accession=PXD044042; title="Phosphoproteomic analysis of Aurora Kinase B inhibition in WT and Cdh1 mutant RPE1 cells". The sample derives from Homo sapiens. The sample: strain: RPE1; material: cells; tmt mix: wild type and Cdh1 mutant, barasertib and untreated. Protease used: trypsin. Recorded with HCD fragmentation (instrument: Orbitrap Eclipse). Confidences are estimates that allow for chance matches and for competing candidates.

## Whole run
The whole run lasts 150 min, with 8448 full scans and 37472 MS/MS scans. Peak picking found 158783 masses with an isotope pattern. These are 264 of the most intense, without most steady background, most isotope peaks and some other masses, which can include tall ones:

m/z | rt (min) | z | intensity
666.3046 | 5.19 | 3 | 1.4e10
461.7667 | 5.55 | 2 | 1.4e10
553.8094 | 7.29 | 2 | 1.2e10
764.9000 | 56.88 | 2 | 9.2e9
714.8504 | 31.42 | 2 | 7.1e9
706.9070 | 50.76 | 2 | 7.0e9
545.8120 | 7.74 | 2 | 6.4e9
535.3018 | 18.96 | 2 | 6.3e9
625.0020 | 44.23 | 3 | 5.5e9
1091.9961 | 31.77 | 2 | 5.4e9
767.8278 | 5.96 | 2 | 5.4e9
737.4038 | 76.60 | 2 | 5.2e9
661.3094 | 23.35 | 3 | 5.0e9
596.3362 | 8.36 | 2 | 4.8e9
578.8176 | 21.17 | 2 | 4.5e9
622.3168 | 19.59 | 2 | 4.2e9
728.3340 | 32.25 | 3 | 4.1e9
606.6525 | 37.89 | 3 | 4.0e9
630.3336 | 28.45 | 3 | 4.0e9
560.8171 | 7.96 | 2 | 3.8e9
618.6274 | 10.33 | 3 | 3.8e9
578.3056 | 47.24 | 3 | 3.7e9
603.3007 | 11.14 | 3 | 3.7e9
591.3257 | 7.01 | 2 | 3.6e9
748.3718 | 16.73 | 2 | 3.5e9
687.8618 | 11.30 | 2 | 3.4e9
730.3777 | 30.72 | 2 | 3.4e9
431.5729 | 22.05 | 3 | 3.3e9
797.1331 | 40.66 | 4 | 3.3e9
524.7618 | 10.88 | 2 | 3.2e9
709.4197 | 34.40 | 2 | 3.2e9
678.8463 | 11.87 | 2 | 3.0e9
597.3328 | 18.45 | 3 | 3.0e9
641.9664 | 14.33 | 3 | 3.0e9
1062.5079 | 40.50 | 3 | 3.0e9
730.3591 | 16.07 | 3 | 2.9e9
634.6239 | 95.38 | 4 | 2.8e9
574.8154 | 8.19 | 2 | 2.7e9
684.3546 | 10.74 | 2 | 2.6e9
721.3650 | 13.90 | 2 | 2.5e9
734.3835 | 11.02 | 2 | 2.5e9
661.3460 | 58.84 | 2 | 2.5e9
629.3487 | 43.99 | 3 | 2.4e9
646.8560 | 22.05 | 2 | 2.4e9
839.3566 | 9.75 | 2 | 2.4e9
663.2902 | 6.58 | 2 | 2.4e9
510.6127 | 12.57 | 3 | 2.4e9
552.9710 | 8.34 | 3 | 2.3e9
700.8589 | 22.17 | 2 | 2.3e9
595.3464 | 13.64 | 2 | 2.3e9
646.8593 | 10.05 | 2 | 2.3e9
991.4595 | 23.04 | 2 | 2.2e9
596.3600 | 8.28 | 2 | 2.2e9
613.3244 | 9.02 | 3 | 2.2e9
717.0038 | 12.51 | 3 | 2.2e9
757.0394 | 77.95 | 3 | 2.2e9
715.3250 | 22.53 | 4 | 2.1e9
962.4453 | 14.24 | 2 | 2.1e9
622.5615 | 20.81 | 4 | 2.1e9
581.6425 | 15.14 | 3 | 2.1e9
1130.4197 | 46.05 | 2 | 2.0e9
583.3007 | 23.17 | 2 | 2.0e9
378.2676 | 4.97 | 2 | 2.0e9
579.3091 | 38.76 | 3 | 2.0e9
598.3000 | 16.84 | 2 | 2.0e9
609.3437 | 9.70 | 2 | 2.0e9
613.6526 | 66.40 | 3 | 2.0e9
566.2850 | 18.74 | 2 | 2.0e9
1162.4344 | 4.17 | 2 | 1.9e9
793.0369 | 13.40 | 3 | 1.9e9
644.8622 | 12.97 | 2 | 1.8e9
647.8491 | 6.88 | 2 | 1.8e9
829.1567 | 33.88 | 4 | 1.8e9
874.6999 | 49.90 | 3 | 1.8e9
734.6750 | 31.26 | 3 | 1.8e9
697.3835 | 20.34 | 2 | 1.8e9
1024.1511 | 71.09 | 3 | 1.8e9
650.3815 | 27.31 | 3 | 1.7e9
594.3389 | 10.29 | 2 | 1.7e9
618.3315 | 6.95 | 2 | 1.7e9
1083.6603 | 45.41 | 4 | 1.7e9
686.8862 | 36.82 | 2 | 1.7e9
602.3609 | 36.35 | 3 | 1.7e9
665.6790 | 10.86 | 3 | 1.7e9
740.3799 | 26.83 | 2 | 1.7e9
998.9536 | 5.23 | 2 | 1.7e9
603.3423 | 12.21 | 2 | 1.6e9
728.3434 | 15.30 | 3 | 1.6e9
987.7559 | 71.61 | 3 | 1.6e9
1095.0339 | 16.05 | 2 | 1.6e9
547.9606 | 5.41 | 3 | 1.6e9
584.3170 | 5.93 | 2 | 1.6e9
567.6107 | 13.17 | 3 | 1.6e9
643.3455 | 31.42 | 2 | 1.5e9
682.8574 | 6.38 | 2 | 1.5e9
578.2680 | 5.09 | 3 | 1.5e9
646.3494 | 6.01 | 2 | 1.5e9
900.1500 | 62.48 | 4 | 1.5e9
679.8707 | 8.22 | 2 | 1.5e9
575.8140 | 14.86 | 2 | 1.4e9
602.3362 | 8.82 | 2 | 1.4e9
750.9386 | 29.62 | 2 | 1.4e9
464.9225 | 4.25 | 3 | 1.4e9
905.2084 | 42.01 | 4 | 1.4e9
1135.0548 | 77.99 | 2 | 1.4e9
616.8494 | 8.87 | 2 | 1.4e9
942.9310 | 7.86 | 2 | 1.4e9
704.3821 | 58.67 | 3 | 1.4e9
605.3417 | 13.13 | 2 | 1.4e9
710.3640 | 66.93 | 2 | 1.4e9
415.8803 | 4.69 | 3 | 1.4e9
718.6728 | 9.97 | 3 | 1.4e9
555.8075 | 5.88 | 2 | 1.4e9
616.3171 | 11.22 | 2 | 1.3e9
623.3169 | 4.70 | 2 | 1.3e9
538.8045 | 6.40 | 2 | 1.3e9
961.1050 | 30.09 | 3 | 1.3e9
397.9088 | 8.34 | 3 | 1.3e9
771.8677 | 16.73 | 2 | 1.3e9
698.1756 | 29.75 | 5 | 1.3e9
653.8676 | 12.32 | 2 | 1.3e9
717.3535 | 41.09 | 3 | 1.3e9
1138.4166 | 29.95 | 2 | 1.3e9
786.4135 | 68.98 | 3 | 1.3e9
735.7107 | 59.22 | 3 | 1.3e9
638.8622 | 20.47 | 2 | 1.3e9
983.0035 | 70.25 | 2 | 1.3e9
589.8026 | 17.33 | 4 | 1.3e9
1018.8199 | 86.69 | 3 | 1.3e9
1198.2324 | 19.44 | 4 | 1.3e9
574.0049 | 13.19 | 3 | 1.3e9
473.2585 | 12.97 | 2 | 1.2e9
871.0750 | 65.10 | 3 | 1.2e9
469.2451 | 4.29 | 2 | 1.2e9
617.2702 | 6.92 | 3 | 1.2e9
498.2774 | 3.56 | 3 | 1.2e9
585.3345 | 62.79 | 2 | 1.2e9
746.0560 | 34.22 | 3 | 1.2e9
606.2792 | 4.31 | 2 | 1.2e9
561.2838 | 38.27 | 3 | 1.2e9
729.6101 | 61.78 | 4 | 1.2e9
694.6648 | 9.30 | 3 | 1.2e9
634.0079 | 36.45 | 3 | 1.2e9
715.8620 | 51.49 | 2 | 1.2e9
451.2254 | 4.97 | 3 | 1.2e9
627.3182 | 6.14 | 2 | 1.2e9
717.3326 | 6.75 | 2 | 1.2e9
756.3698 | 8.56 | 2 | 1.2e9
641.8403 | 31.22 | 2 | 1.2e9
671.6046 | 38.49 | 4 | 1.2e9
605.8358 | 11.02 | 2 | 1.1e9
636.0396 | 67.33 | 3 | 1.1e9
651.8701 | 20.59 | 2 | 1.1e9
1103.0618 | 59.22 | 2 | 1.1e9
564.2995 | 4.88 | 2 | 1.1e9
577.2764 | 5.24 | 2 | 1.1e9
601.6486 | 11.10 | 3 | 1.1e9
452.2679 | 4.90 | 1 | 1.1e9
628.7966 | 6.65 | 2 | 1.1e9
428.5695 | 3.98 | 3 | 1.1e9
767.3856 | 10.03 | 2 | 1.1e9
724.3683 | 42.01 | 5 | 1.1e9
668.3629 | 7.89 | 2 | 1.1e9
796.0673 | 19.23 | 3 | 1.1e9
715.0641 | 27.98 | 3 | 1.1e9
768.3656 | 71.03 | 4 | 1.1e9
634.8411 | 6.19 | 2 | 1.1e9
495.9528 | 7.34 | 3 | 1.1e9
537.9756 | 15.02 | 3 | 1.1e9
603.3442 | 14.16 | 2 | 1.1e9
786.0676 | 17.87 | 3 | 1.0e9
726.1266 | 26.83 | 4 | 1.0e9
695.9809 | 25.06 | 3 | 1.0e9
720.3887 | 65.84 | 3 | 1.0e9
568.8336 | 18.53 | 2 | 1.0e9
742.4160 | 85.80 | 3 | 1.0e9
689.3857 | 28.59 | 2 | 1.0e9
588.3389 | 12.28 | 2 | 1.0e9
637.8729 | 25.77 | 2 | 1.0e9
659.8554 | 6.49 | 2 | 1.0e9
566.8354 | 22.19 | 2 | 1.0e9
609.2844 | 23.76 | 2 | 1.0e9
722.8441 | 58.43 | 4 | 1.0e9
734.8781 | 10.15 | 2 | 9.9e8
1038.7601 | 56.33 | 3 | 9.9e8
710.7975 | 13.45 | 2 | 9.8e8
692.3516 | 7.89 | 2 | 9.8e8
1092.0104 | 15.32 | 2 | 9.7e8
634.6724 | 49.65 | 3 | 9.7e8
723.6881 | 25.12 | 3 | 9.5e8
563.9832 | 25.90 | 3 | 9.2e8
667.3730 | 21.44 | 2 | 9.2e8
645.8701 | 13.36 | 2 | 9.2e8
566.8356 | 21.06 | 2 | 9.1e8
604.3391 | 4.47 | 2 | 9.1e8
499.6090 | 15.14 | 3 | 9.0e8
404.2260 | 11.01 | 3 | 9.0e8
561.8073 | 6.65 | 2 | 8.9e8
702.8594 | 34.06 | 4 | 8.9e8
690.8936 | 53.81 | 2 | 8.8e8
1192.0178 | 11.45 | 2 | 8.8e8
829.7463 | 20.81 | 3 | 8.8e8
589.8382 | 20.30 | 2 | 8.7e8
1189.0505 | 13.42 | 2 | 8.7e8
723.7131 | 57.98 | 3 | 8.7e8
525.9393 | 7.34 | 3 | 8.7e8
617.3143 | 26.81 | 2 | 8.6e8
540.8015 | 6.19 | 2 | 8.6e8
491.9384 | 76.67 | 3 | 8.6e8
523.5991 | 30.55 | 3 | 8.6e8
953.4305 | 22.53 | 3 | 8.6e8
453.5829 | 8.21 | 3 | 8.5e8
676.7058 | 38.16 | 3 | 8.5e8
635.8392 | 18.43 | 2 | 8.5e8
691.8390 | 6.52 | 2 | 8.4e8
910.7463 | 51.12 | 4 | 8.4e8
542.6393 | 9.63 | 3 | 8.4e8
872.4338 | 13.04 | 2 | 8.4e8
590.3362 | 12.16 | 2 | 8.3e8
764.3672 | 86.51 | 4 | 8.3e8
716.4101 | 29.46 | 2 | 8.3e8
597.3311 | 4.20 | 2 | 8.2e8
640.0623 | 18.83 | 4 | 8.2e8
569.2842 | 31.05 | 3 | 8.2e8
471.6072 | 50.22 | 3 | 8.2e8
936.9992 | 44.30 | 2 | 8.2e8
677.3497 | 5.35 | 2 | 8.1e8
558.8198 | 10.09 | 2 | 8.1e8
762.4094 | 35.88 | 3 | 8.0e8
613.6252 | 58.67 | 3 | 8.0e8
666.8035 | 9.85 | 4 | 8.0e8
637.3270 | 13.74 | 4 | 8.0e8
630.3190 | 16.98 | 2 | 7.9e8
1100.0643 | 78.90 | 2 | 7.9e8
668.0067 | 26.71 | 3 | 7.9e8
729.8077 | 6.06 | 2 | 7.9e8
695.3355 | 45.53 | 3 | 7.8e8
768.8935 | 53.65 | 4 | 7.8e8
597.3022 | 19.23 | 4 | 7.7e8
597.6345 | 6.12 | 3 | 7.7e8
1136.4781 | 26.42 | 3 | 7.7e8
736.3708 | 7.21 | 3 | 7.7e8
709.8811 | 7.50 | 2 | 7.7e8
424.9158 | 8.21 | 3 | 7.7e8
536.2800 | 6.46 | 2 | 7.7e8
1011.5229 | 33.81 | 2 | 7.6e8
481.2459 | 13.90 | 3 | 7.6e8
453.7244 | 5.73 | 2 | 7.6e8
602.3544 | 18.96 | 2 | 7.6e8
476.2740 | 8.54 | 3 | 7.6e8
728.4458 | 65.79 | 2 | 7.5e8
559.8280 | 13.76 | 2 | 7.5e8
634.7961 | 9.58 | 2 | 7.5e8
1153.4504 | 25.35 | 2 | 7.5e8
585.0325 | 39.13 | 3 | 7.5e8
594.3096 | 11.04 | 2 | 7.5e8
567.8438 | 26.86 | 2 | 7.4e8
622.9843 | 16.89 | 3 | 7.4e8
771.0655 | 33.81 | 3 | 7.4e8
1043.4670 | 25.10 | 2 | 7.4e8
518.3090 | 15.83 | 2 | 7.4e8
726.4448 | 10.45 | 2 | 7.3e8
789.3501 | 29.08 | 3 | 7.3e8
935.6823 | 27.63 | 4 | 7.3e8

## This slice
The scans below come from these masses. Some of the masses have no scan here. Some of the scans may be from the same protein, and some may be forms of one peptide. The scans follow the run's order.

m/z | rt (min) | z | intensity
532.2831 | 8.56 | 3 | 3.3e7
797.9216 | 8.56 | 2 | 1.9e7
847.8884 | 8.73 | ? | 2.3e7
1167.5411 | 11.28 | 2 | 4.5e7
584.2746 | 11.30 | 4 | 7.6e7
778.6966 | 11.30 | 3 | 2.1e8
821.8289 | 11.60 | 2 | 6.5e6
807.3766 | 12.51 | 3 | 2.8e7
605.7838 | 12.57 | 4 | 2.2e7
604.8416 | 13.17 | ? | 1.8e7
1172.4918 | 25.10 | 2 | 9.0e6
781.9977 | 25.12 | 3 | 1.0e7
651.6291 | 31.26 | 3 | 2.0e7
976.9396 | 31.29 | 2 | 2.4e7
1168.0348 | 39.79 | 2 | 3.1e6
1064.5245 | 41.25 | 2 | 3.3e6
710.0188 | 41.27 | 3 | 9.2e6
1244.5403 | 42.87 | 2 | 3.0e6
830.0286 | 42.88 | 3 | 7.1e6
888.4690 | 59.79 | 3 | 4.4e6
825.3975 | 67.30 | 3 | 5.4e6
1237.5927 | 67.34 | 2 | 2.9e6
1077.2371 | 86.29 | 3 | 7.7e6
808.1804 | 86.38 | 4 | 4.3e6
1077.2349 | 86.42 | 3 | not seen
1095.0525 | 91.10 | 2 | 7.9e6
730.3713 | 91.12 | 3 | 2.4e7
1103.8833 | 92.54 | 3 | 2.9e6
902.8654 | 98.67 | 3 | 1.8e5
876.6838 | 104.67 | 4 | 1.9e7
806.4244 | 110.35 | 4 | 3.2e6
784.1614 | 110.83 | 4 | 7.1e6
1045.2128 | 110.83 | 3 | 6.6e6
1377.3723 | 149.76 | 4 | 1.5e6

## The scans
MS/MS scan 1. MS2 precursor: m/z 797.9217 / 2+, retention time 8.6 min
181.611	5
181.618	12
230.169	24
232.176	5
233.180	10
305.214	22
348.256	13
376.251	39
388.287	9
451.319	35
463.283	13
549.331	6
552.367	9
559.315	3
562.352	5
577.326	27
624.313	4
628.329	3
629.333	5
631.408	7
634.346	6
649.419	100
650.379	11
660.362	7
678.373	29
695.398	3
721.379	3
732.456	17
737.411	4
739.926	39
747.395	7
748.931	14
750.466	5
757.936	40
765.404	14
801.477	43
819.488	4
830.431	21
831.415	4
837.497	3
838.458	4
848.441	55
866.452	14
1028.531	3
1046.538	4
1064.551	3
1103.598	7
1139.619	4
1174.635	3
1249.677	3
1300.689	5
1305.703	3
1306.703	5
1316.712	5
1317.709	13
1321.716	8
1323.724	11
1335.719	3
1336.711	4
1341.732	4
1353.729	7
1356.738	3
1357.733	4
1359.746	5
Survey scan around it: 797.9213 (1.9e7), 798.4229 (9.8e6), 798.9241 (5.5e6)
Peak assignments: 451.319 is y1; 552.367 is y2; 649.419 is y3; 830.431 is y4; 376.251 is b1; 463.283 is b2; 577.326 is b3; 678.373 is b4; 765.404 is b5; 631.408 is y3-H2O; 732.456 is y4-H3PO4; 819.488 is y5-H3PO4; 559.315 is b3-H2O; 660.362 is b4-H2O; 747.395 is b5-H2O; 848.441 is b6-H3PO4; 1046.538 is b8-H3PO4; 348.256 is a1; 549.331 is a3; 650.379 is a4; 737.411 is a5; 748.931 is p-H3PO4^2; 305.214 is cleaved tag
Best candidate: [TMTpro]-ASNTST[Phospho]PTK[TMTpro] [95%]
From: Cyclin-dependent kinase 13 (CDK13, Q14004)

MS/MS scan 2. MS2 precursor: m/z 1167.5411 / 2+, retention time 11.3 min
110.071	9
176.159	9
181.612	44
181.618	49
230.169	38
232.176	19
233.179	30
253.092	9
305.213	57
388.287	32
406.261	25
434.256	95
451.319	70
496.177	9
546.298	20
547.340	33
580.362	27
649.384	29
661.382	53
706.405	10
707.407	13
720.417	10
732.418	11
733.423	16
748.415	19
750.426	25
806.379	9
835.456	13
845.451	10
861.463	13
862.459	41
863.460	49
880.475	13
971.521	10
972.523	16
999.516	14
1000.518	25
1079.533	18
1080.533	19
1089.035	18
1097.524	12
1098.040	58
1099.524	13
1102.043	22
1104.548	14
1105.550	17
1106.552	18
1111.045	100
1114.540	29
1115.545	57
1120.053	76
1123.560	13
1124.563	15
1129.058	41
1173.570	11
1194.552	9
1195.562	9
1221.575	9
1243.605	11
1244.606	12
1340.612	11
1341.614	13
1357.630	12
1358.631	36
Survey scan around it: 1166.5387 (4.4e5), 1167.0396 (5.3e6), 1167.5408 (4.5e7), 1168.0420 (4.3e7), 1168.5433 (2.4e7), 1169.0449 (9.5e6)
Peak assignments: 451.319 is y1; 580.362 is y2; 434.256 is b1; 547.340 is b2; 661.382 is b3; 748.415 is b4; 862.459 is b5; 999.516 is b6; 1114.540 is b7; 1357.630 is b10; 649.384 is y3-H3PO4; 750.426 is y4-H3PO4; 1097.524 is b7-NH3; 1340.612 is b10-NH3; 406.261 is a1; 720.417 is a4; 971.521 is a6; 110.071 is Imm-H; 305.213 is cleaved tag; 1341.614 is b10-NH3 isotope
Best candidate: [TMTpro]-ELNSNHDGADETS[Phospho]EK[TMTpro] [90%] / [TMTpro]-ELNSNHDGADET[Phospho]SEK[TMTpro] [5%]
From: Isoform 2 of Protein SET (SET, Q01105-2)

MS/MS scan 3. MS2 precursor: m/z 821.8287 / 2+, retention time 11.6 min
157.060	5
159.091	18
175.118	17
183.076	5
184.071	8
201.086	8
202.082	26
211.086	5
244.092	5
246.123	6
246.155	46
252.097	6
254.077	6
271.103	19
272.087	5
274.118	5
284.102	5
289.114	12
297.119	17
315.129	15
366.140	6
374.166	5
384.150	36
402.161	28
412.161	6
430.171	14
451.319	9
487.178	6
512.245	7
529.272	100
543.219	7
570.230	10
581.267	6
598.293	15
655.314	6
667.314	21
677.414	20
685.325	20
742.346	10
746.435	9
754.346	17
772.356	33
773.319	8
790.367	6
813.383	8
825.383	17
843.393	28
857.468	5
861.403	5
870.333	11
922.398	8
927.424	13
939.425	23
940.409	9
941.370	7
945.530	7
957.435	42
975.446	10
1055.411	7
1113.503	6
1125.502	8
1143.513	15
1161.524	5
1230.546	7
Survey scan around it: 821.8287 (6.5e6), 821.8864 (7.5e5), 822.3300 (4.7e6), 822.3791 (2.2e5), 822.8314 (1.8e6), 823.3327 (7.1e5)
Peak assignments: 175.118 is y1; 246.155 is y2; 529.272 is y5; 870.333 is y8; 941.370 is y9; 1055.411 is y10; 201.086 is b2; 315.129 is b3; 402.161 is b4; 773.319 is b7; 512.245 is y5-NH3; 598.293 is y6-H3PO4; 685.325 is y7-H3PO4; 772.356 is y8-H3PO4; 843.393 is y9-H3PO4; 957.435 is y10-H3PO4; 1143.513 is y11-H3PO4; 1230.546 is y12-H3PO4; 183.076 is b2-H2O; 297.119 is b3-H2O; 384.150 is b4-H2O; 570.230 is b5-H2O; 374.166 is a4; 184.071 is SN-H2O internal; 202.082 is SN internal; 246.123 is SW-CO internal; 271.103 is SNS-H2O internal; 274.118 is SW internal; 289.114 is SNS internal; 159.091 is Imm-W
Best candidate: [Acetyl]-ASNSWNASSS[Phospho]PGEAR [95%]
From: Transcriptional enhancer factor TEF-5 (TEAD3, Q99594)

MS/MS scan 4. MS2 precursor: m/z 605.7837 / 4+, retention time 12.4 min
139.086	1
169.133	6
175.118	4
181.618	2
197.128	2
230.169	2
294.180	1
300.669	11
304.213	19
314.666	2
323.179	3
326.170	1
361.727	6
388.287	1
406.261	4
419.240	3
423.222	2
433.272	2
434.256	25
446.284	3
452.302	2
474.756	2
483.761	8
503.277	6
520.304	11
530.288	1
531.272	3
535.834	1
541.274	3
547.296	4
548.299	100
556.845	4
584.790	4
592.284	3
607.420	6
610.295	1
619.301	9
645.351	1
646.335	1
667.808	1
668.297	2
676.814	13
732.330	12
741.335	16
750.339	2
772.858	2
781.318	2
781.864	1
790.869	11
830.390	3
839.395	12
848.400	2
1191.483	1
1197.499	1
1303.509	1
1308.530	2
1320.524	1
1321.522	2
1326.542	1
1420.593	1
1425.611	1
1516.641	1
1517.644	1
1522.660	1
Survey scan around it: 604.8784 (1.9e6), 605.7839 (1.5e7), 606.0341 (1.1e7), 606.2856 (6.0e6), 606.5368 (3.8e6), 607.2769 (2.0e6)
Peak assignments: 175.118 is y1; 607.420 is y2; 304.213 is y2^2; 361.727 is y3^2; 419.240 is y4^2; 483.761 is y5^2; 541.274 is y6^2; 584.790 is y7^2; 434.256 is b1; 548.299 is b2; 645.351 is b3; 474.756 is y5-H2O^2; 619.301 is y8-H3PO4^2; 676.814 is y9-H3PO4^2; 741.335 is y10-H3PO4^2; 781.318 is y10-H2O^2; 790.869 is y11-H3PO4^2; 839.395 is y12-H3PO4^2; 530.288 is b2-H2O; 531.272 is b2-NH3; 406.261 is a1; 520.304 is a2; 169.133 is PV-CO internal; 197.128 is PV internal; 294.180 is PPV internal; 326.170 is PVE internal; 423.222 is PPVE internal
Best candidate: [TMTpro]-ENPPVEDS[Phospho]SDEDDK[TMTpro]R [95%]
From: Dolichyl-diphosphooligosaccharide--protein glycosyltransferase subunit STT3B (STT3B, Q8TCJ2)

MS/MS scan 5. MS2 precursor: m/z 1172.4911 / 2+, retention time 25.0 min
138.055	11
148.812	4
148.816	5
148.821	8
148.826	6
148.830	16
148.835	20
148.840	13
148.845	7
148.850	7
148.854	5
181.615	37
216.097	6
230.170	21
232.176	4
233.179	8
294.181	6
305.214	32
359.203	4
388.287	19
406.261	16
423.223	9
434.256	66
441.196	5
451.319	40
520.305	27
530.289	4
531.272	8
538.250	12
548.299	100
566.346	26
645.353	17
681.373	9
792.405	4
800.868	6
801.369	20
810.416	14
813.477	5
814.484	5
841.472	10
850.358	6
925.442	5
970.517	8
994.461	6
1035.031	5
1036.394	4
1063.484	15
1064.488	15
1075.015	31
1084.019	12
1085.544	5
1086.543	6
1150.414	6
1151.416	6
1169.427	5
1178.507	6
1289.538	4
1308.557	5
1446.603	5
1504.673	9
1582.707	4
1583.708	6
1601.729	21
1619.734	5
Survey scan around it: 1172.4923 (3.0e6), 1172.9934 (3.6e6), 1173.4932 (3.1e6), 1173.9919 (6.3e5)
Against scan 4, this peptide measures about 76.14 Da lighter. The peaks in common include scan 4's b1, b2 and b3.
Peak assignments: 451.319 is y1; 566.346 is y2; 681.373 is y3; 810.416 is y4; 925.442 is y5; 434.256 is b1; 548.299 is b2; 645.353 is b3; 841.472 is b5; 970.517 is b6; 1085.544 is b7; 792.405 is y4-H2O; 994.461 is y6-H3PO4; 530.289 is b2-H2O; 531.272 is b2-NH3; 406.261 is a1; 520.305 is a2; 813.477 is a5; 294.181 is PPV internal; 423.223 is PPVE internal; 441.196 is PVED internal; 538.250 is PPVED internal; 305.214 is cleaved tag
Best candidate: [TMTpro]-ENPPVEDS[Phospho]S[Phospho]DEDDK[TMTpro] [99%]
From: Dolichyl-diphosphooligosaccharide--protein glycosyltransferase subunit STT3B (STT3B, Q8TCJ2)

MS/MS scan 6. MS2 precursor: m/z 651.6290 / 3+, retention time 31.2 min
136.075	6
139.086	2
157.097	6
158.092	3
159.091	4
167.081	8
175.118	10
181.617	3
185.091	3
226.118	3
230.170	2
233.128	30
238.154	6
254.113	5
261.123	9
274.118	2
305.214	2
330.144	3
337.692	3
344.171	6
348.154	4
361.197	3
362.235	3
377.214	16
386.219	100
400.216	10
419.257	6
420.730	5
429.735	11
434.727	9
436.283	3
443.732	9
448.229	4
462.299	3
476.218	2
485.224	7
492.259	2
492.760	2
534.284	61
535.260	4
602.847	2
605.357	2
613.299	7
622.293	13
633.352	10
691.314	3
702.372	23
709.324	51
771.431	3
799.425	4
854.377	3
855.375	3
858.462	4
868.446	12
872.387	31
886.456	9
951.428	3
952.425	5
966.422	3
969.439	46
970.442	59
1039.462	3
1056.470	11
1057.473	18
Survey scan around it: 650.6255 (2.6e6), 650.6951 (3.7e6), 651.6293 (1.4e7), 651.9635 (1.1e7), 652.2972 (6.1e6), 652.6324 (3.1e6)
Peak assignments: 175.118 is y1; 361.197 is y2; 448.229 is y3; 535.260 is y4; 622.293 is y5; 709.324 is y6; 872.387 is y7; 969.439 is y8; 485.224 is y8^2; 1056.470 is y9; 362.235 is b1; 419.257 is b2; 534.284 is b3; 633.352 is b4; 158.092 is y1-NH3; 344.171 is y2-NH3; 691.314 is y6-H2O; 854.377 is y7-H2O; 951.428 is y8-H2O; 476.218 is y8-H2O^2; 702.372 is b5-H3PO4; 799.425 is b6-H3PO4; 886.456 is b7-H3PO4; 966.422 is b7-H2O; 605.357 is a4; 157.097 is PS-CO internal; 167.081 is PS-H2O internal; 185.091 is PS internal; 233.128 is PY-CO internal; 261.123 is PY internal; 274.118 is SW internal; 330.144 is SPY-H2O internal; 348.154 is SPY internal; 136.075 is Imm-Y; 159.091 is Imm-W; 305.214 is cleaved tag
Best candidate: [TMTpro]-GGDVS[Phospho]PSPYSSSSWR [99%]
From: Cyclin-dependent kinase 13 (CDK13, Q14004)

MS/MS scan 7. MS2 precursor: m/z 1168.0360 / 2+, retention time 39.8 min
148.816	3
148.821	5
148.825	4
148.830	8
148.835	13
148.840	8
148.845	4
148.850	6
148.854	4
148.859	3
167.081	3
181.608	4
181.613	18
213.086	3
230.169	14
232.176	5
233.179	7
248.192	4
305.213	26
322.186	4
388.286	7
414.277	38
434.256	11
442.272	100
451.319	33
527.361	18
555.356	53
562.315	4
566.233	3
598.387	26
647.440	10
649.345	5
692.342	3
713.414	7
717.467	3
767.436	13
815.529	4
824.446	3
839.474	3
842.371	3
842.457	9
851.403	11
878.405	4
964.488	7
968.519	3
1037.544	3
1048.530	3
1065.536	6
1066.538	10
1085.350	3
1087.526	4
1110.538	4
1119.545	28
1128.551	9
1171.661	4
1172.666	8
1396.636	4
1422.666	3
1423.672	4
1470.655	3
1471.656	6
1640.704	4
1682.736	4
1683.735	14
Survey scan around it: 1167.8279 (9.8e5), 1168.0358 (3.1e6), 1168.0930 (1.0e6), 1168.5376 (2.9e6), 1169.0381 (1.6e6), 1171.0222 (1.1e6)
Peak assignments: 451.319 is y1; 598.387 is y2; 713.414 is y3; 842.457 is y4; 442.272 is b1; 555.356 is b2; 767.436 is b4; 824.446 is y4-H2O; 1470.655 is y10-H3PO4; 1682.736 is y12-H3PO4; 414.277 is a1; 527.361 is a2; 213.086 is PD internal; 305.213 is cleaved tag
Best candidate: [TMTpro]-HLPDAES[Phospho]DEDEDFK[TMTpro] [99%]
From: Septin-2 (SEPTIN2, Q15019)

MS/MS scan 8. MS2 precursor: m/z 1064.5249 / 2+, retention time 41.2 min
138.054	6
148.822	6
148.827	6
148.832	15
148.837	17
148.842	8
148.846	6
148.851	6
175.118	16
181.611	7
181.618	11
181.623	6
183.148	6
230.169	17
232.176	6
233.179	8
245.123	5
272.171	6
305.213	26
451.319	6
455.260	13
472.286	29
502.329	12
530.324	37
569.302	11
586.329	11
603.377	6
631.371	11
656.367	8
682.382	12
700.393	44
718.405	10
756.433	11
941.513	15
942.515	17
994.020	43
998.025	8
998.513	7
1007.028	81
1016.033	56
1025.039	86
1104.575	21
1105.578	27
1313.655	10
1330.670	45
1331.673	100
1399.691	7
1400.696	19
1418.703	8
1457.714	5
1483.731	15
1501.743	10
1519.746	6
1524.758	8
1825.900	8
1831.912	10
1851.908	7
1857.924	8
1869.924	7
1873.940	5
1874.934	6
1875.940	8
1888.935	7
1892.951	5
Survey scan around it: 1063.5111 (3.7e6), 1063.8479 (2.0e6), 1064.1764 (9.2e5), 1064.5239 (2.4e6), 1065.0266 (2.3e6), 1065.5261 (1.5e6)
Peak assignments: 175.118 is y1; 472.286 is y4; 586.329 is y5; 756.433 is y7; 941.513 is y9; 1104.575 is y10; 1330.670 is y12; 530.324 is b2; 631.371 is b3; 245.123 is y2-NH3; 455.260 is y4-NH3; 569.302 is y5-NH3; 682.382 is y6-NH3; 1313.655 is y12-NH3; 1399.691 is y13-H3PO4; 700.393 is b4-H3PO4; 502.329 is a2; 603.377 is a3; 305.213 is cleaved tag; 942.515 is y9 isotope; 1105.578 is y10 isotope
Best candidate: [TMTpro]-PQTS[Phospho]PEYGQGINPISR [99%]
From: Double-stranded RNA-binding protein Staufen homolog 1 (STAU1, O95793)

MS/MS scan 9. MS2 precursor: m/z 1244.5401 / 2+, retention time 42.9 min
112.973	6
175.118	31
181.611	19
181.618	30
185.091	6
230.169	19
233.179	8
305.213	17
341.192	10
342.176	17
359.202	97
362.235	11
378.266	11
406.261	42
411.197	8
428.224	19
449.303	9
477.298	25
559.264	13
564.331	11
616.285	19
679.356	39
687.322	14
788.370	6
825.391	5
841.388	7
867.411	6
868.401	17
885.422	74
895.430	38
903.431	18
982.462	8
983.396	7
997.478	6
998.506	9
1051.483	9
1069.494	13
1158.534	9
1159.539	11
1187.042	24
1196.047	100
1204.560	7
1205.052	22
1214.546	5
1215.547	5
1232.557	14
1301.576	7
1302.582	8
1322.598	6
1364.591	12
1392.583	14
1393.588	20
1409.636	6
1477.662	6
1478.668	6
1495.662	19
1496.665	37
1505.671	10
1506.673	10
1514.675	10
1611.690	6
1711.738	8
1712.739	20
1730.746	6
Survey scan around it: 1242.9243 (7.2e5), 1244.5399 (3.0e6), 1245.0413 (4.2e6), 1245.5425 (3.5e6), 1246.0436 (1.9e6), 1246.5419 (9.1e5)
Peak assignments: 175.118 is y1; 359.202 is y3; 983.396 is y9; 406.261 is b1; 477.298 is b2; 564.331 is b3; 679.356 is b4; 895.430 is b6; 982.462 is b7; 1069.494 is b8; 1232.557 is b9; 1392.583 is b10; 1505.671 is b11; 341.192 is y3-H2O; 342.176 is y3-NH3; 428.224 is y4-H3PO4; 559.264 is y5-H3PO4; 616.285 is y6-H3PO4; 687.322 is y7-H3PO4; 788.370 is y8-H3PO4; 885.422 is y9-H3PO4; 998.506 is y10-H3PO4; 1158.534 is y11-H3PO4; 1495.662 is y14-H3PO4; 1711.738 is y16-H3PO4; 1051.483 is b8-H2O; 1214.546 is b9-H2O; 378.266 is a1; 449.303 is a2; 1204.560 is a9; 1364.591 is a10; 185.091 is PS internal; 305.213 is cleaved tag; 1159.539 is y11-H3PO4 isotope; 1215.547 is b9-H2O isotope; 1393.588 is b10 isotope; 1506.673 is b11 isotope
Best candidate: [TMTpro]-TASDTDSSYC[Carbamidomethyl]IPTAGMS[Phospho]PSR [99%]
From: GRB2-associated-binding protein 1 (GAB1, Q13480)

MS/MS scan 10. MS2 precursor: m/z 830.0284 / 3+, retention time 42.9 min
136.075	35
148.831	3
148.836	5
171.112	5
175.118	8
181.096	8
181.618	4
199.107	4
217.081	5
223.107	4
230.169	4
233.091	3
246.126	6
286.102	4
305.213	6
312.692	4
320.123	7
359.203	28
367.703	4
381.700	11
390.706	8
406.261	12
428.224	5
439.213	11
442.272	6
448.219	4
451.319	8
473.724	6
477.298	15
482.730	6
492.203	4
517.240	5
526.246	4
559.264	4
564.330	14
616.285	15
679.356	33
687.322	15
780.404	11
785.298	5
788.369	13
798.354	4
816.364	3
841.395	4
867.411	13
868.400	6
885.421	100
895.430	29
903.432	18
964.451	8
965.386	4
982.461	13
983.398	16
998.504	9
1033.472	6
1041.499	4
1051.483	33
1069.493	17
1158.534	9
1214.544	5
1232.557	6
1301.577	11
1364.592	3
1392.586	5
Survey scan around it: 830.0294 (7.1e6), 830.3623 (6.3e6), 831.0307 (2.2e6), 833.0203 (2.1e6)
The same neutral mass as scan 9, in a different charge state and at about the same time. Shared peaks include scan 9's b6, b7, b8, b9, b10, y1, y3 and y9.
Peak assignments: 175.118 is y1; 359.203 is y3; 785.298 is y7; 983.398 is y9; 492.203 is y9^2; 406.261 is b1; 477.298 is b2; 564.330 is b3; 679.356 is b4; 780.404 is b5; 895.430 is b6; 982.461 is b7; 1069.493 is b8; 1232.557 is b9; 1392.586 is b10; 428.224 is y4-H3PO4; 559.264 is y5-H3PO4; 616.285 is y6-H3PO4; 687.322 is y7-H3PO4; 788.369 is y8-H3PO4; 885.421 is y9-H3PO4; 965.386 is y9-H2O; 998.504 is y10-H3PO4; 1158.534 is y11-H3PO4; 964.451 is b7-H2O; 1051.483 is b8-H2O; 1214.544 is b9-H2O; 1041.499 is a8; 1364.592 is a10; 171.112 is PT-CO internal; 181.096 is PT-H2O internal; 199.107 is PT internal; 217.081 is DT internal; 136.075 is Imm-Y; 305.213 is cleaved tag
Best candidate: [TMTpro]-TASDTDSSYC[Carbamidomethyl]IPTAGMS[Phospho]PSR [99%]
From: GRB2-associated-binding protein 1 (GAB1, Q13480)

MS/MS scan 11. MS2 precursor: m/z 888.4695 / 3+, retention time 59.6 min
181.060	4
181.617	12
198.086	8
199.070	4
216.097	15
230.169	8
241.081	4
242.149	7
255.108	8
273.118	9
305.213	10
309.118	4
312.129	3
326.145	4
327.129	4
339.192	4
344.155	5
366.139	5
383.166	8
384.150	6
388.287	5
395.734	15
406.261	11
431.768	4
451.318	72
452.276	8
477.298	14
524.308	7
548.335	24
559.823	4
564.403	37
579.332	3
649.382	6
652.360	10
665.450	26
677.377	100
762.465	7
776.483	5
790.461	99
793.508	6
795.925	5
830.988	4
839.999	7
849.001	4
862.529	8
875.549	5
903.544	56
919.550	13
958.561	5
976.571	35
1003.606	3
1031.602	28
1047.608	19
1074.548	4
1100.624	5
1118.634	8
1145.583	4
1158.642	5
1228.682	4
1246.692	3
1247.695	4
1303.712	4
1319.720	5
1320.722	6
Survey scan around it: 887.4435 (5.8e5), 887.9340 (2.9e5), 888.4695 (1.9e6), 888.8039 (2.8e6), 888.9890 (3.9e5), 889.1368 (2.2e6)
Peak assignments: 451.318 is y1; 564.403 is y2; 665.450 is y3; 793.508 is y4; 1074.548 is y7; 1145.583 is y8; 406.261 is b1; 477.298 is b2; 548.335 is b3; 677.377 is b4; 790.461 is b5; 903.544 is b6; 1031.602 is b7; 1118.634 is b8; 1246.692 is b9; 1303.712 is b10; 776.483 is y4-NH3; 862.529 is y5-H3PO4; 431.768 is y5-H3PO4^2; 919.550 is y6-H3PO4; 976.571 is y7-H3PO4; 1047.608 is y8-H3PO4; 524.308 is y8-H3PO4^2; 1319.720 is y11-H3PO4; 1100.624 is b8-H2O; 1228.682 is b9-H2O; 649.382 is a4; 762.465 is a5; 875.549 is a6; 1003.606 is a7; 198.086 is QS-H2O internal; 216.097 is QS internal; 242.149 is LQ internal; 255.108 is SQG-H2O internal; 273.118 is SQG internal; 326.145 is QSQ-H2O internal; 344.155 is QSQ internal; 305.213 is cleaved tag; 1247.695 is b9 isotope; 1320.722 is y11-H3PO4 isotope
Best candidate: [TMTpro]-TAAELLQSQGSQAGGS[Phospho]QTLK[TMTpro] [99%]
From: Septin-6 (SEPTIN6, Q14141)

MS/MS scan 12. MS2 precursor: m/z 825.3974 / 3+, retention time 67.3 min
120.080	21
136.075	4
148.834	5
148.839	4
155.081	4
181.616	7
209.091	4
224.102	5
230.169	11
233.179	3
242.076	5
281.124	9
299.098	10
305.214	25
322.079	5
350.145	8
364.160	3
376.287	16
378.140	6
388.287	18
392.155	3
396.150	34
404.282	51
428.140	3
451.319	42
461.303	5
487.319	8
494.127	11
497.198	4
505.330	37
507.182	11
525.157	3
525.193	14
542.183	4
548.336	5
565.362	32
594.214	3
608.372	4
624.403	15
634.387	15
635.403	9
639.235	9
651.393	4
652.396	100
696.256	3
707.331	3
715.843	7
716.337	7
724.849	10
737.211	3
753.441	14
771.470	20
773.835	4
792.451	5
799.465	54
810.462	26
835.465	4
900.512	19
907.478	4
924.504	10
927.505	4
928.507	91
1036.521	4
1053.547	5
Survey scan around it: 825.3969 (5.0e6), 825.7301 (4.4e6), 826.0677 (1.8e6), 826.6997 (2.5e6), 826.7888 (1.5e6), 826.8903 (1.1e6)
Peak assignments: 451.319 is y1; 565.362 is y2; 753.441 is y4; 810.462 is y5; 924.504 is y6; 1053.547 is y7; 773.835 is y12^2; 404.282 is b1; 505.330 is b2; 652.396 is b3; 799.465 is b4; 928.507 is b5; 548.336 is y2-NH3; 792.451 is y5-H2O; 907.478 is y6-NH3; 1036.521 is y7-NH3; 724.849 is y12-H3PO4^2; 487.319 is b2-H2O; 634.387 is b3-H2O; 376.287 is a1; 624.403 is a3; 771.470 is a4; 900.512 is a5; 155.081 is PG internal; 322.079 is PGS[Phospho] internal; 494.127 is PGS[Phospho]GD internal; 120.080 is Imm-F; 305.214 is cleaved tag
Best candidate: [TMTpro]-VTFFEPGS[Phospho]GDENGTSNK[TMTpro] [99%]
From: Double-stranded RNA-binding protein Staufen homolog 1 (STAU1, O95793)

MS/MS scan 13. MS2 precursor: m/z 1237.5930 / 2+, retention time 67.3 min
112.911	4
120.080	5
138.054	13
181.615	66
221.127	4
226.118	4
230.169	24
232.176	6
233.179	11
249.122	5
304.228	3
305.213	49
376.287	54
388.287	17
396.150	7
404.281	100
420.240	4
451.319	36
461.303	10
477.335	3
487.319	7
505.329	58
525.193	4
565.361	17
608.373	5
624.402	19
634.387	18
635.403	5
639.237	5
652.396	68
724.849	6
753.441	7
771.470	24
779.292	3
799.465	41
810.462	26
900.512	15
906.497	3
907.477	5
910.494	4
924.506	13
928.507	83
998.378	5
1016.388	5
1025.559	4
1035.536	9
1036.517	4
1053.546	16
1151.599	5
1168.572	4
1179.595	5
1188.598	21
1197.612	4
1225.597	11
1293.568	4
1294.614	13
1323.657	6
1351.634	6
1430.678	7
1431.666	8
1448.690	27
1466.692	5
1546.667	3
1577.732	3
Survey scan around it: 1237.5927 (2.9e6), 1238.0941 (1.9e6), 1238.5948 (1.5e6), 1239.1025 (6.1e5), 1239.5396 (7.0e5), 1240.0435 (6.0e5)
Same neutral mass as scan 12, at another charge and at about the same time. Shared peaks include scan 12's b4, b5, y1, y2, y4, y5, y6 and y7.
Peak assignments: 451.319 is y1; 565.361 is y2; 753.441 is y4; 810.462 is y5; 924.506 is y6; 1053.546 is y7; 1168.572 is y8; 1225.597 is y9; 1546.667 is y12; 404.281 is b1; 505.329 is b2; 652.396 is b3; 799.465 is b4; 928.507 is b5; 1025.559 is b6; 906.497 is y6-H2O; 907.477 is y6-NH3; 1035.536 is y7-H2O; 1036.517 is y7-NH3; 1294.614 is y10-H3PO4; 1351.634 is y11-H3PO4; 1448.690 is y12-H3PO4; 724.849 is y12-H3PO4^2; 1577.732 is y13-H3PO4; 487.319 is b2-H2O; 634.387 is b3-H2O; 910.494 is b5-H2O; 1151.599 is b8-H3PO4; 1323.657 is b10-H3PO4; 376.287 is a1; 477.335 is a2; 624.402 is a3; 771.470 is a4; 900.512 is a5; 1188.598 is p-H3PO4^2; 221.127 is TF-CO internal; 249.122 is TF internal; 120.080 is Imm-F; 305.213 is cleaved tag
Best candidate: [TMTpro]-VTFFEPGS[Phospho]GDENGTSNK[TMTpro] [99%]
From: Double-stranded RNA-binding protein Staufen homolog 1 (STAU1, O95793)

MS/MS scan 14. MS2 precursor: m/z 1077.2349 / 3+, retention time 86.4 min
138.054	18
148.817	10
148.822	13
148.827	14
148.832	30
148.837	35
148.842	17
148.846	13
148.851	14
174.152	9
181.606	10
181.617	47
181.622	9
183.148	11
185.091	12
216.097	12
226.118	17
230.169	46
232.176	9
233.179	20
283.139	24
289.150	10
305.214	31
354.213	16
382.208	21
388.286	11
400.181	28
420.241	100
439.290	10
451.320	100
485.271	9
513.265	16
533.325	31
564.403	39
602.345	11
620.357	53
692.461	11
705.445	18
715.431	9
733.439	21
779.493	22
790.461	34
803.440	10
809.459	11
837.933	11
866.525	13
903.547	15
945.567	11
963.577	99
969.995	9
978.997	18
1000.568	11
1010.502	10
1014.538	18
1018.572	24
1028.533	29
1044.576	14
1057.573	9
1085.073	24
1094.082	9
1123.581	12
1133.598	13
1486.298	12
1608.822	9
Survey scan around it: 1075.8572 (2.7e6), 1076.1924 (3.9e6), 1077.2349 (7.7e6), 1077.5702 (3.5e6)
Peak assignments: 451.320 is y1; 564.403 is y2; 692.461 is y3; 779.493 is y4; 866.525 is y5; 963.577 is y6; 420.241 is b1; 533.325 is b2; 620.357 is b3; 733.439 is b4; 790.461 is b5; 903.547 is b6; 1018.572 is b7; 1133.598 is b8; 945.567 is y6-H2O; 1057.573 is y17-H3PO4^2; 602.345 is b3-H2O; 715.431 is b4-H2O; 1000.568 is b7-H2O; 837.933 is b13-H3PO4^2; 978.997 is b16-H3PO4^2; 1028.533 is b17-H3PO4^2; 1085.073 is b18-H3PO4^2; 705.445 is a4; 1044.576 is p-H3PO4^3; 185.091 is PS internal; 216.097 is TN internal; 226.118 is PQ internal; 283.139 is PQG internal; 382.208 is PQGV internal; 400.181 is PSSQ internal; 513.265 is PSSQL internal; 305.214 is cleaved tag
Best candidate: [TMTpro]-DLSLGLDDSRTNT[Phospho]PQGVLPSSQLK[TMTpro] [60%] / [TMTpro]-DLSLGLDDS[Phospho]RTNTPQGVLPSSQLK[TMTpro] [25%] / [TMTpro]-DLSLGLDDSRT[Phospho]NTPQGVLPSSQLK[TMTpro] [10%]
From: Cyclin-dependent kinase 13 (CDK13, Q14004)

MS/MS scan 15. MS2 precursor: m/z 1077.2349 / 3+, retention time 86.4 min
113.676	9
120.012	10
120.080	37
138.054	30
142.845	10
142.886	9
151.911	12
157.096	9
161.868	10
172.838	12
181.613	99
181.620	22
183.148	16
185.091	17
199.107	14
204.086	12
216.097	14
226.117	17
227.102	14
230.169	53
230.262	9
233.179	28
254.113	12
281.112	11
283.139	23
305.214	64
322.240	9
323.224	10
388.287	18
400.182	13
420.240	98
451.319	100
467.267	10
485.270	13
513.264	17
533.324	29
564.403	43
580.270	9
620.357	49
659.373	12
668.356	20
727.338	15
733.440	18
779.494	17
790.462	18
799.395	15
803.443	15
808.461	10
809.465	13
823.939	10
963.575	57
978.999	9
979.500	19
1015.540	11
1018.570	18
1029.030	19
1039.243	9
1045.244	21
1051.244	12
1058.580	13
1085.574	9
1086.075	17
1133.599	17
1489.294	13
Peak assignments: 451.319 is y1; 564.403 is y2; 779.494 is y4; 963.575 is y6; 420.240 is b1; 533.324 is b2; 620.357 is b3; 733.440 is b4; 790.462 is b5; 1018.570 is b7; 1133.599 is b8; 978.999 is b16-H3PO4^2; 283.139 is PQG internal; 400.182 is PSSQ internal; 513.264 is PSSQL internal; 305.214 is cleaved tag; 979.500 is b16-H3PO4^2 isotope
Best candidate: [TMTpro]-DLSLGLDDSRTNT[Phospho]PQGVLPSSQLK[TMTpro] [60%] / [TMTpro]-DLSLGLDDS[Phospho]RTNTPQGVLPSSQLK[TMTpro] [25%] / [TMTpro]-DLSLGLDDSRT[Phospho]NTPQGVLPSSQLK[TMTpro] [10%]
From: Cyclin-dependent kinase 13 (CDK13, Q14004)

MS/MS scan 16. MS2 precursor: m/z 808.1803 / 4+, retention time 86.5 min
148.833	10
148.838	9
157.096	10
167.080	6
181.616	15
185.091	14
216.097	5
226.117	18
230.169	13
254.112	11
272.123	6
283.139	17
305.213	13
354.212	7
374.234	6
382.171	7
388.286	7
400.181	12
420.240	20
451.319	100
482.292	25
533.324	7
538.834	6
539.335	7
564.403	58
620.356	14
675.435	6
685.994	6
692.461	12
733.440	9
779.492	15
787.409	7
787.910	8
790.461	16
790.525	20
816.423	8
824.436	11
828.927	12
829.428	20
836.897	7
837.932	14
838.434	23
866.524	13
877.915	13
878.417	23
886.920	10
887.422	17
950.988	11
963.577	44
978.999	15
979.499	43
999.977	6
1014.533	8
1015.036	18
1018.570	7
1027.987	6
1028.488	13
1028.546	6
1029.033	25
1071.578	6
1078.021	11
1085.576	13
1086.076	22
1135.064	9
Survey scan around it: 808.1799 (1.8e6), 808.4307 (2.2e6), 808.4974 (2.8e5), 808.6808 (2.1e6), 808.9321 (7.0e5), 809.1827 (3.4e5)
Peak assignments: 451.319 is y1; 564.403 is y2; 692.461 is y3; 779.492 is y4; 866.524 is y5; 963.577 is y6; 482.292 is y6^2; 538.834 is y7^2; 420.240 is b1; 533.324 is b2; 620.356 is b3; 733.440 is b4; 790.461 is b5; 1018.570 is b7; 886.920 is b13^2; 1027.987 is b16^2; 675.435 is y3-NH3; 787.409 is b12-H3PO4^2; 837.932 is b13-H3PO4^2; 877.915 is b13-H2O^2; 978.999 is b16-H3PO4^2; 157.096 is GV internal; 167.080 is PS-H2O internal; 185.091 is PS internal; 216.097 is TN internal; 226.117 is PQ internal; 254.112 is PSS-H2O internal; 272.123 is PSS internal; 283.139 is PQG internal; 400.181 is PSSQ internal; 305.213 is cleaved tag; 539.335 is y7^2 isotope; 787.910 is b12-H3PO4^2 isotope; 838.434 is b13-H3PO4^2 isotope; 878.417 is b13-H2O^2 isotope; 887.422 is b13^2 isotope; 1028.488 is b16^2 isotope
Best candidate: [TMTpro]-DLSLGLDDS[Phospho]RTNTPQGVLPSSQLK[TMTpro] [65%] / [TMTpro]-DLSLGLDDSRT[Phospho]NTPQGVLPSSQLK[TMTpro] [20%] / [TMTpro]-DLSLGLDDSRTNT[Phospho]PQGVLPSSQLK[TMTpro] [10%]
From: Cyclin-dependent kinase 13 (CDK13, Q14004)

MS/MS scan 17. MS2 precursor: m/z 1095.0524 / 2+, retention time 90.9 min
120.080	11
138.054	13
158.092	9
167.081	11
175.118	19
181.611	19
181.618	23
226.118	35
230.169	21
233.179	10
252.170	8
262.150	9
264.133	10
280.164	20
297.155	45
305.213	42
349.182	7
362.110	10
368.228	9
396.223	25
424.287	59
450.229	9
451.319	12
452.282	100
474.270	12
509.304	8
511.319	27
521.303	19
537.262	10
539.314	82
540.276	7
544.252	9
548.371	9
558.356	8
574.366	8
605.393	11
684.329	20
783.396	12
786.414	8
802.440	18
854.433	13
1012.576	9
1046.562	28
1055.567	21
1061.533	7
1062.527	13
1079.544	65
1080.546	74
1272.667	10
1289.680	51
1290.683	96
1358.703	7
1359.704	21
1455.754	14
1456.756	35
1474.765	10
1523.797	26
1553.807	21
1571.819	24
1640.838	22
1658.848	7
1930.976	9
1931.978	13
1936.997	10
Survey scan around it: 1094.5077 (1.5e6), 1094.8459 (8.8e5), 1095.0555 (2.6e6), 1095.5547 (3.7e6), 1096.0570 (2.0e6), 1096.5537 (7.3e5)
Peak assignments: 175.118 is y1; 262.150 is y2; 349.182 is y3; 450.229 is y4; 537.262 is y5; 684.329 is y6; 783.396 is y7; 854.433 is y8; 1079.544 is y10; 540.276 is y10^2; 1289.680 is y12; 452.282 is b1; 539.314 is b2; 158.092 is y1-NH3; 1061.533 is y10-H2O; 1062.527 is y10-NH3; 1358.703 is y13-H3PO4; 1455.754 is y14-H3PO4; 521.303 is b2-H2O; 802.440 is b5-H3PO4; 1012.576 is b7-H3PO4; 424.287 is a1; 511.319 is a2; 226.118 is PQ internal; 297.155 is PQA internal; 362.110 is PPS[Phospho] internal; 396.223 is PQAV internal; 120.080 is Imm-F; 305.213 is cleaved tag; 1080.546 is y10 isotope
Best candidate: [TMTpro]-FSPPS[Phospho]PLPQAVFSTSSR [99%]
From: Transcriptional enhancer factor TEF-5 (TEAD3, Q99594)

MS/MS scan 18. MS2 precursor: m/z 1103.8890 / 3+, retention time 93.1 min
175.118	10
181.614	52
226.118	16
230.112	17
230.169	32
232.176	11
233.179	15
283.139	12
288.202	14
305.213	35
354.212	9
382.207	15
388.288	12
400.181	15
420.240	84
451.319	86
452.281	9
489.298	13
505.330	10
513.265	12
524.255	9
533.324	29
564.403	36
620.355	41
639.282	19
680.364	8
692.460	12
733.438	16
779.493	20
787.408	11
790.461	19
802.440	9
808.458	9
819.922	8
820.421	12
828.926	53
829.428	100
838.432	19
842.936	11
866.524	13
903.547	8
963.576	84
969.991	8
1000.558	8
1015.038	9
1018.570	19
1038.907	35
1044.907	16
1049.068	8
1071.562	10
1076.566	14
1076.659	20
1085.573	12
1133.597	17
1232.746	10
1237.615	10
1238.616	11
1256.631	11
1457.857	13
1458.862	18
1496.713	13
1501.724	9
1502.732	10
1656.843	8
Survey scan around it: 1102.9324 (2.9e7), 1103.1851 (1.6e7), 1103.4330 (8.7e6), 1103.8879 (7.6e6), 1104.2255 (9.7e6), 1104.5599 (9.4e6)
Peak assignments: 451.319 is y1; 564.403 is y2; 692.460 is y3; 779.493 is y4; 866.524 is y5; 963.576 is y6; 1076.659 is y7; 1232.746 is y9; 1457.857 is y11; 420.240 is b1; 533.324 is b2; 620.355 is b3; 733.438 is b4; 790.461 is b5; 903.547 is b6; 1018.570 is b7; 1133.597 is b8; 1000.558 is b7-H2O; 787.408 is b12-H3PO4^2; 505.330 is a2; 226.118 is PQ internal; 283.139 is PQG internal; 382.207 is PQGV internal; 400.181 is PSSQ internal; 513.265 is PSSQL internal; 305.213 is cleaved tag; 1458.862 is y11 isotope
Best candidate: [TMTpro]-DLSLGLDDS[Phospho]RTNT[Phospho]PQGVLPSSQLK[TMTpro] [65%] / [TMTpro]-DLSLGLDDSRT[Phospho]NT[Phospho]PQGVLPSSQLK[TMTpro] [30%]
From: Cyclin-dependent kinase 13 (CDK13, Q14004)

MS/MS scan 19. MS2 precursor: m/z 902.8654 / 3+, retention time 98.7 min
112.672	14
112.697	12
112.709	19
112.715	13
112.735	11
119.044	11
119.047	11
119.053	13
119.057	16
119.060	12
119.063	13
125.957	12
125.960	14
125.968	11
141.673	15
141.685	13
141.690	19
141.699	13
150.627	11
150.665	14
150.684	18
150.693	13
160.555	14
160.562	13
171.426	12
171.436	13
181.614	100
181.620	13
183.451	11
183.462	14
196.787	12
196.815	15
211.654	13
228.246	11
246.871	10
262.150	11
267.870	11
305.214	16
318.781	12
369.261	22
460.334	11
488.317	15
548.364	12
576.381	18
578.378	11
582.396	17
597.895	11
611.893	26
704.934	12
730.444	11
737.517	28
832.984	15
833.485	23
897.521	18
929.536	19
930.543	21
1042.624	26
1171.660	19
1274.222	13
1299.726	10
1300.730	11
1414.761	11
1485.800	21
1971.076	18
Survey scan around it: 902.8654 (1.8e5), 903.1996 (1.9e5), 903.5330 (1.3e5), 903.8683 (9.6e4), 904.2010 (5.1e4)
Peak assignments: 262.150 is y2; 488.317 is y4; 730.444 is y6; 929.536 is y8; 1042.624 is y9; 1171.660 is y10; 1299.726 is y11; 737.517 is b1; 369.261 is b1^2; 611.893 is b5^2; 832.984 is b9^2; 305.214 is cleaved tag; 833.485 is b9^2 isotope; 930.543 is y8 isotope; 1300.730 is y11 isotope
Best candidate: [TMTpro]-K[TMTpro]PIFQANQELAQLELISR [99%]
From: Cyclin-dependent kinase 13 (CDK13, Q14004)

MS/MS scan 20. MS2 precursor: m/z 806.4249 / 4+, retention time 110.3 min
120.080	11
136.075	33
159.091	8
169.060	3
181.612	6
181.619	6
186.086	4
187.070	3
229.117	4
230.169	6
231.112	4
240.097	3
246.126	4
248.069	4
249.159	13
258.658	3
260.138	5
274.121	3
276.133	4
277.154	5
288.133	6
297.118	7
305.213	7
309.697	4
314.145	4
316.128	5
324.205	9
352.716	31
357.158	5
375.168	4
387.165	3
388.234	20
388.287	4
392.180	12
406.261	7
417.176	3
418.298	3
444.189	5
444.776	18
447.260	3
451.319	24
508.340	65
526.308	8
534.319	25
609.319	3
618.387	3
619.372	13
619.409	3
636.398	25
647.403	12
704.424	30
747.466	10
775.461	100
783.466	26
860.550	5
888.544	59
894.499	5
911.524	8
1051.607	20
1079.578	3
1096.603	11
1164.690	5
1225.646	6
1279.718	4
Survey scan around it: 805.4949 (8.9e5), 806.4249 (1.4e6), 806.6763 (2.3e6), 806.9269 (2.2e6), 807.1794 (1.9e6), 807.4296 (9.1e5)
Peak assignments: 451.319 is y1; 508.340 is y2; 636.398 is y3; 783.466 is y4; 911.524 is y5; 1096.603 is y7; 1225.646 is y8; 406.261 is b1; 534.319 is b2; 647.403 is b3; 704.424 is b4; 775.461 is b5; 888.544 is b6; 1051.607 is b7; 1164.690 is b8; 1279.718 is b9; 618.387 is y3-H2O; 619.372 is y3-NH3; 894.499 is y5-NH3; 1079.578 is y7-NH3; 619.409 is a3; 747.466 is a5; 860.550 is a6; 186.086 is GQ internal; 187.070 is DA internal; 229.117 is ID internal; 246.126 is C[Carbamidomethyl]L-CO internal; 248.069 is SC[Carbamidomethyl] internal; 249.159 is IY-CO internal; 260.138 is TW-CO internal; 274.121 is C[Carbamidomethyl]L internal; 276.133 is QF internal; 277.154 is IY internal; 288.133 is TW internal; 314.145 is GQQ internal; 316.128 is WE internal; 357.158 is C[Carbamidomethyl]LT-H2O internal; 375.168 is C[Carbamidomethyl]LT internal; 392.180 is YID internal; 417.176 is TWE internal; 120.080 is Imm-F; 136.075 is Imm-Y; 159.091 is Imm-W; 305.213 is cleaved tag
Best candidate: [TMTpro]-TQLGAIYIDASC[Carbamidomethyl]LTWEGQQFQGK[TMTpro] [99%]
From: Nuclear transport factor 2 (NUTF2, P61970)

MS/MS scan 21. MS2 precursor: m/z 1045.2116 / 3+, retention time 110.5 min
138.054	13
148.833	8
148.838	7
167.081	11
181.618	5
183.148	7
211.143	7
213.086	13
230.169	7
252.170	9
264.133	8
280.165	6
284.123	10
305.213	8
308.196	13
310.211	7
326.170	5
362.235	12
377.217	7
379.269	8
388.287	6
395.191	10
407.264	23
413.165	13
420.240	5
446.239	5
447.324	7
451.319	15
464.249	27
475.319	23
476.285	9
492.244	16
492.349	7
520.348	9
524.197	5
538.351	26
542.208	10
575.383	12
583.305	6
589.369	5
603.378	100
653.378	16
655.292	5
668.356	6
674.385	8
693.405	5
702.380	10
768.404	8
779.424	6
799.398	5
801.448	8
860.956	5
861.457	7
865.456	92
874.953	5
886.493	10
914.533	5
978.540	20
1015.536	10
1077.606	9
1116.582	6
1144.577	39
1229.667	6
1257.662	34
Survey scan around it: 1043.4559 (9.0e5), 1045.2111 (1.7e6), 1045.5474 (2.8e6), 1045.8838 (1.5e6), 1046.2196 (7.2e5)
Peak assignments: 451.319 is y1; 538.351 is y2; 653.378 is y3; 768.404 is y4; 865.456 is y5; 978.540 is y6; 1077.606 is y7; 362.235 is b1; 475.319 is b2; 603.378 is b3; 886.493 is b6; 1015.536 is b7; 1144.577 is b8; 1257.662 is b9; 447.324 is a2; 575.383 is a3; 1116.582 is a8; 1229.667 is a9; 183.148 is LP-CO internal; 211.143 is LP internal; 213.086 is PD internal; 284.123 is PGE internal; 308.196 is PPI internal; 310.211 is PIV internal; 326.170 is LPD internal; 407.264 is PPIV internal; 413.165 is PGEE internal; 520.348 is PPIVI internal; 542.208 is PGEEE internal; 655.292 is PGEEEL internal; 305.213 is cleaved tag
Best candidate: [TMTpro]-GLQPGEEELPDIS[Phospho]PPIVIPDDSK[TMTpro] [99%]
From: Ubiquitin carboxyl-terminal hydrolase 13 (USP13, Q92995)

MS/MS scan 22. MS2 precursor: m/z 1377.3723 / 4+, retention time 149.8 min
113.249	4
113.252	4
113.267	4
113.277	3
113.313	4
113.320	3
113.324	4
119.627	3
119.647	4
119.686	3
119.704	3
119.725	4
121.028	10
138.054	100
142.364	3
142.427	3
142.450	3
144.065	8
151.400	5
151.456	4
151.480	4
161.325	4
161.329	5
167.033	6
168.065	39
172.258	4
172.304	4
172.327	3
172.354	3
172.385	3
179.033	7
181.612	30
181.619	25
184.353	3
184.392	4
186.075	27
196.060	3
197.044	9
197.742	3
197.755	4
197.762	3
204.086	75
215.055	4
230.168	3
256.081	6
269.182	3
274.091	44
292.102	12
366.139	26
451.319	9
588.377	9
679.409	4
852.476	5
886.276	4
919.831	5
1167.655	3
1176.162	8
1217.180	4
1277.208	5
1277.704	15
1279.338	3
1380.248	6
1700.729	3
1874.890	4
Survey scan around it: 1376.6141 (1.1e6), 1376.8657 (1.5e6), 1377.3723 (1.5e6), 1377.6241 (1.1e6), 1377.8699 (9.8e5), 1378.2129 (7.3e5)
Peak assignments: no ion series assigned
Best candidate: not identified

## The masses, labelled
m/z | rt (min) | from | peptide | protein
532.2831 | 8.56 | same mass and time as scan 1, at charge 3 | [TMTpro]-ASNTST[Phospho]PTK[TMTpro] | CDK13
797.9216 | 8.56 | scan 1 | [TMTpro]-ASNTST[Phospho]PTK[TMTpro] | CDK13
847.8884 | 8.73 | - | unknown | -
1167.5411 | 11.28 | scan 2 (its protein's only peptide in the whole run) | [TMTpro]-ELNSNHDGADETS[Phospho]EK[TMTpro] (site uncertain) | SET (rests on one peptide)
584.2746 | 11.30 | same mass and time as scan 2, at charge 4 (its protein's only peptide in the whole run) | [TMTpro]-ELNSNHDGADETS[Phospho]EK[TMTpro] (site uncertain) | SET (rests on one peptide)
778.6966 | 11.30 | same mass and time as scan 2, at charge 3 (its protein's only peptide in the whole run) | [TMTpro]-ELNSNHDGADETS[Phospho]EK[TMTpro] (site uncertain) | SET (rests on one peptide)
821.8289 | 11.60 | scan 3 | [Acetyl]-ASNSWNASSS[Phospho]PGEAR | TEAD3
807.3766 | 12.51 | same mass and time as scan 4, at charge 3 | [TMTpro]-ENPPVEDS[Phospho]SDEDDK[TMTpro]R | STT3B
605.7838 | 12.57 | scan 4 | [TMTpro]-ENPPVEDS[Phospho]SDEDDK[TMTpro]R | STT3B
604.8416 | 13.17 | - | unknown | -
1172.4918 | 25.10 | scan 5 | [TMTpro]-ENPPVEDS[Phospho]S[Phospho]DEDDK[TMTpro] | STT3B
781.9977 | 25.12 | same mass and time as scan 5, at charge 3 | [TMTpro]-ENPPVEDS[Phospho]S[Phospho]DEDDK[TMTpro] | STT3B
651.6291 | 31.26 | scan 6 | [TMTpro]-GGDVS[Phospho]PSPYSSSSWR | CDK13
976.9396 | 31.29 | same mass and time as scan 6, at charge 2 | [TMTpro]-GGDVS[Phospho]PSPYSSSSWR | CDK13
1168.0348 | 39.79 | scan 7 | [TMTpro]-HLPDAES[Phospho]DEDEDFK[TMTpro] | SEPTIN2
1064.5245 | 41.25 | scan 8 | [TMTpro]-PQTS[Phospho]PEYGQGINPISR | STAU1
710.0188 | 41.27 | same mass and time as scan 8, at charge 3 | [TMTpro]-PQTS[Phospho]PEYGQGINPISR | STAU1
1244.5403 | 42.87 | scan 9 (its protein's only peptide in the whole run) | [TMTpro]-TASDTDSSYC[Carbamidomethyl]IPTAGMS[Phospho]PSR | GAB1 (rests on one peptide)
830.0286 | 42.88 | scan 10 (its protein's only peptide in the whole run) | [TMTpro]-TASDTDSSYC[Carbamidomethyl]IPTAGMS[Phospho]PSR | GAB1 (rests on one peptide)
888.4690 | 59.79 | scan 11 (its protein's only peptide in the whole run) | [TMTpro]-TAAELLQSQGSQAGGS[Phospho]QTLK[TMTpro] | SEPTIN6 (rests on one peptide)
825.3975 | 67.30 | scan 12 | [TMTpro]-VTFFEPGS[Phospho]GDENGTSNK[TMTpro] | STAU1
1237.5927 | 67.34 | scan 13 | [TMTpro]-VTFFEPGS[Phospho]GDENGTSNK[TMTpro] | STAU1
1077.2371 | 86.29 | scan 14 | [TMTpro]-DLSLGLDDSRTNT[Phospho]PQGVLPSSQLK[TMTpro] (site uncertain) | CDK13
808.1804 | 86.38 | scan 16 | [TMTpro]-DLSLGLDDS[Phospho]RTNTPQGVLPSSQLK[TMTpro] (site uncertain) | CDK13
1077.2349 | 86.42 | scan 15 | [TMTpro]-DLSLGLDDSRTNT[Phospho]PQGVLPSSQLK[TMTpro] (site uncertain) | CDK13
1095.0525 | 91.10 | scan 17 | [TMTpro]-FSPPS[Phospho]PLPQAVFSTSSR | TEAD3
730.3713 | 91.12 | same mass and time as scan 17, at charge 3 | [TMTpro]-FSPPS[Phospho]PLPQAVFSTSSR | TEAD3
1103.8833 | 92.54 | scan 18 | [TMTpro]-DLSLGLDDS[Phospho]RTNT[Phospho]PQGVLPSSQLK[TMTpro] (site uncertain) | CDK13
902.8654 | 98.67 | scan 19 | [TMTpro]-K[TMTpro]PIFQANQELAQLELISR | CDK13
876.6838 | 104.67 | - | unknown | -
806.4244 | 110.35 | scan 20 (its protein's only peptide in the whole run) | [TMTpro]-TQLGAIYIDASC[Carbamidomethyl]LTWEGQQFQGK[TMTpro] | NUTF2 (rests on one peptide)
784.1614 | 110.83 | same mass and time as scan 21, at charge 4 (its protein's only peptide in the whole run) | [TMTpro]-GLQPGEEELPDIS[Phospho]PPIVIPDDSK[TMTpro] | USP13 (rests on one peptide)
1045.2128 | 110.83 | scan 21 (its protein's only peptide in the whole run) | [TMTpro]-GLQPGEEELPDIS[Phospho]PPIVIPDDSK[TMTpro] | USP13 (rests on one peptide)
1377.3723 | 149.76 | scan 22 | unknown | -

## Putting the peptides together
- Scans 1, 6, 14, 15, 16, 18 and 19: 4 peptides of Cyclin-dependent kinase 13 (CDK13, Q14004). These scans cover residues 379-393, 489-497, 911-928 and 1046-1069 of its 1512 residues.
- Scans 3 and 17: 2 peptides of Transcriptional enhancer factor TEF-5 (TEAD3, Q99594). These scans cover residues 2-16 and 144-160 of its 435 residues.
- Scans 4 and 5: 2 peptides of Dolichyl-diphosphooligosaccharide--protein glycosyltransferase subunit STT3B (STT3B, Q8TCJ2). These scans cover residues 491-505 of its 826 residues.
- Scans 8, 12 and 13: 2 peptides of Double-stranded RNA-binding protein Staufen homolog 1 (STAU1, O95793). These scans cover residues 275-290 and 383-399 of its 577 residues.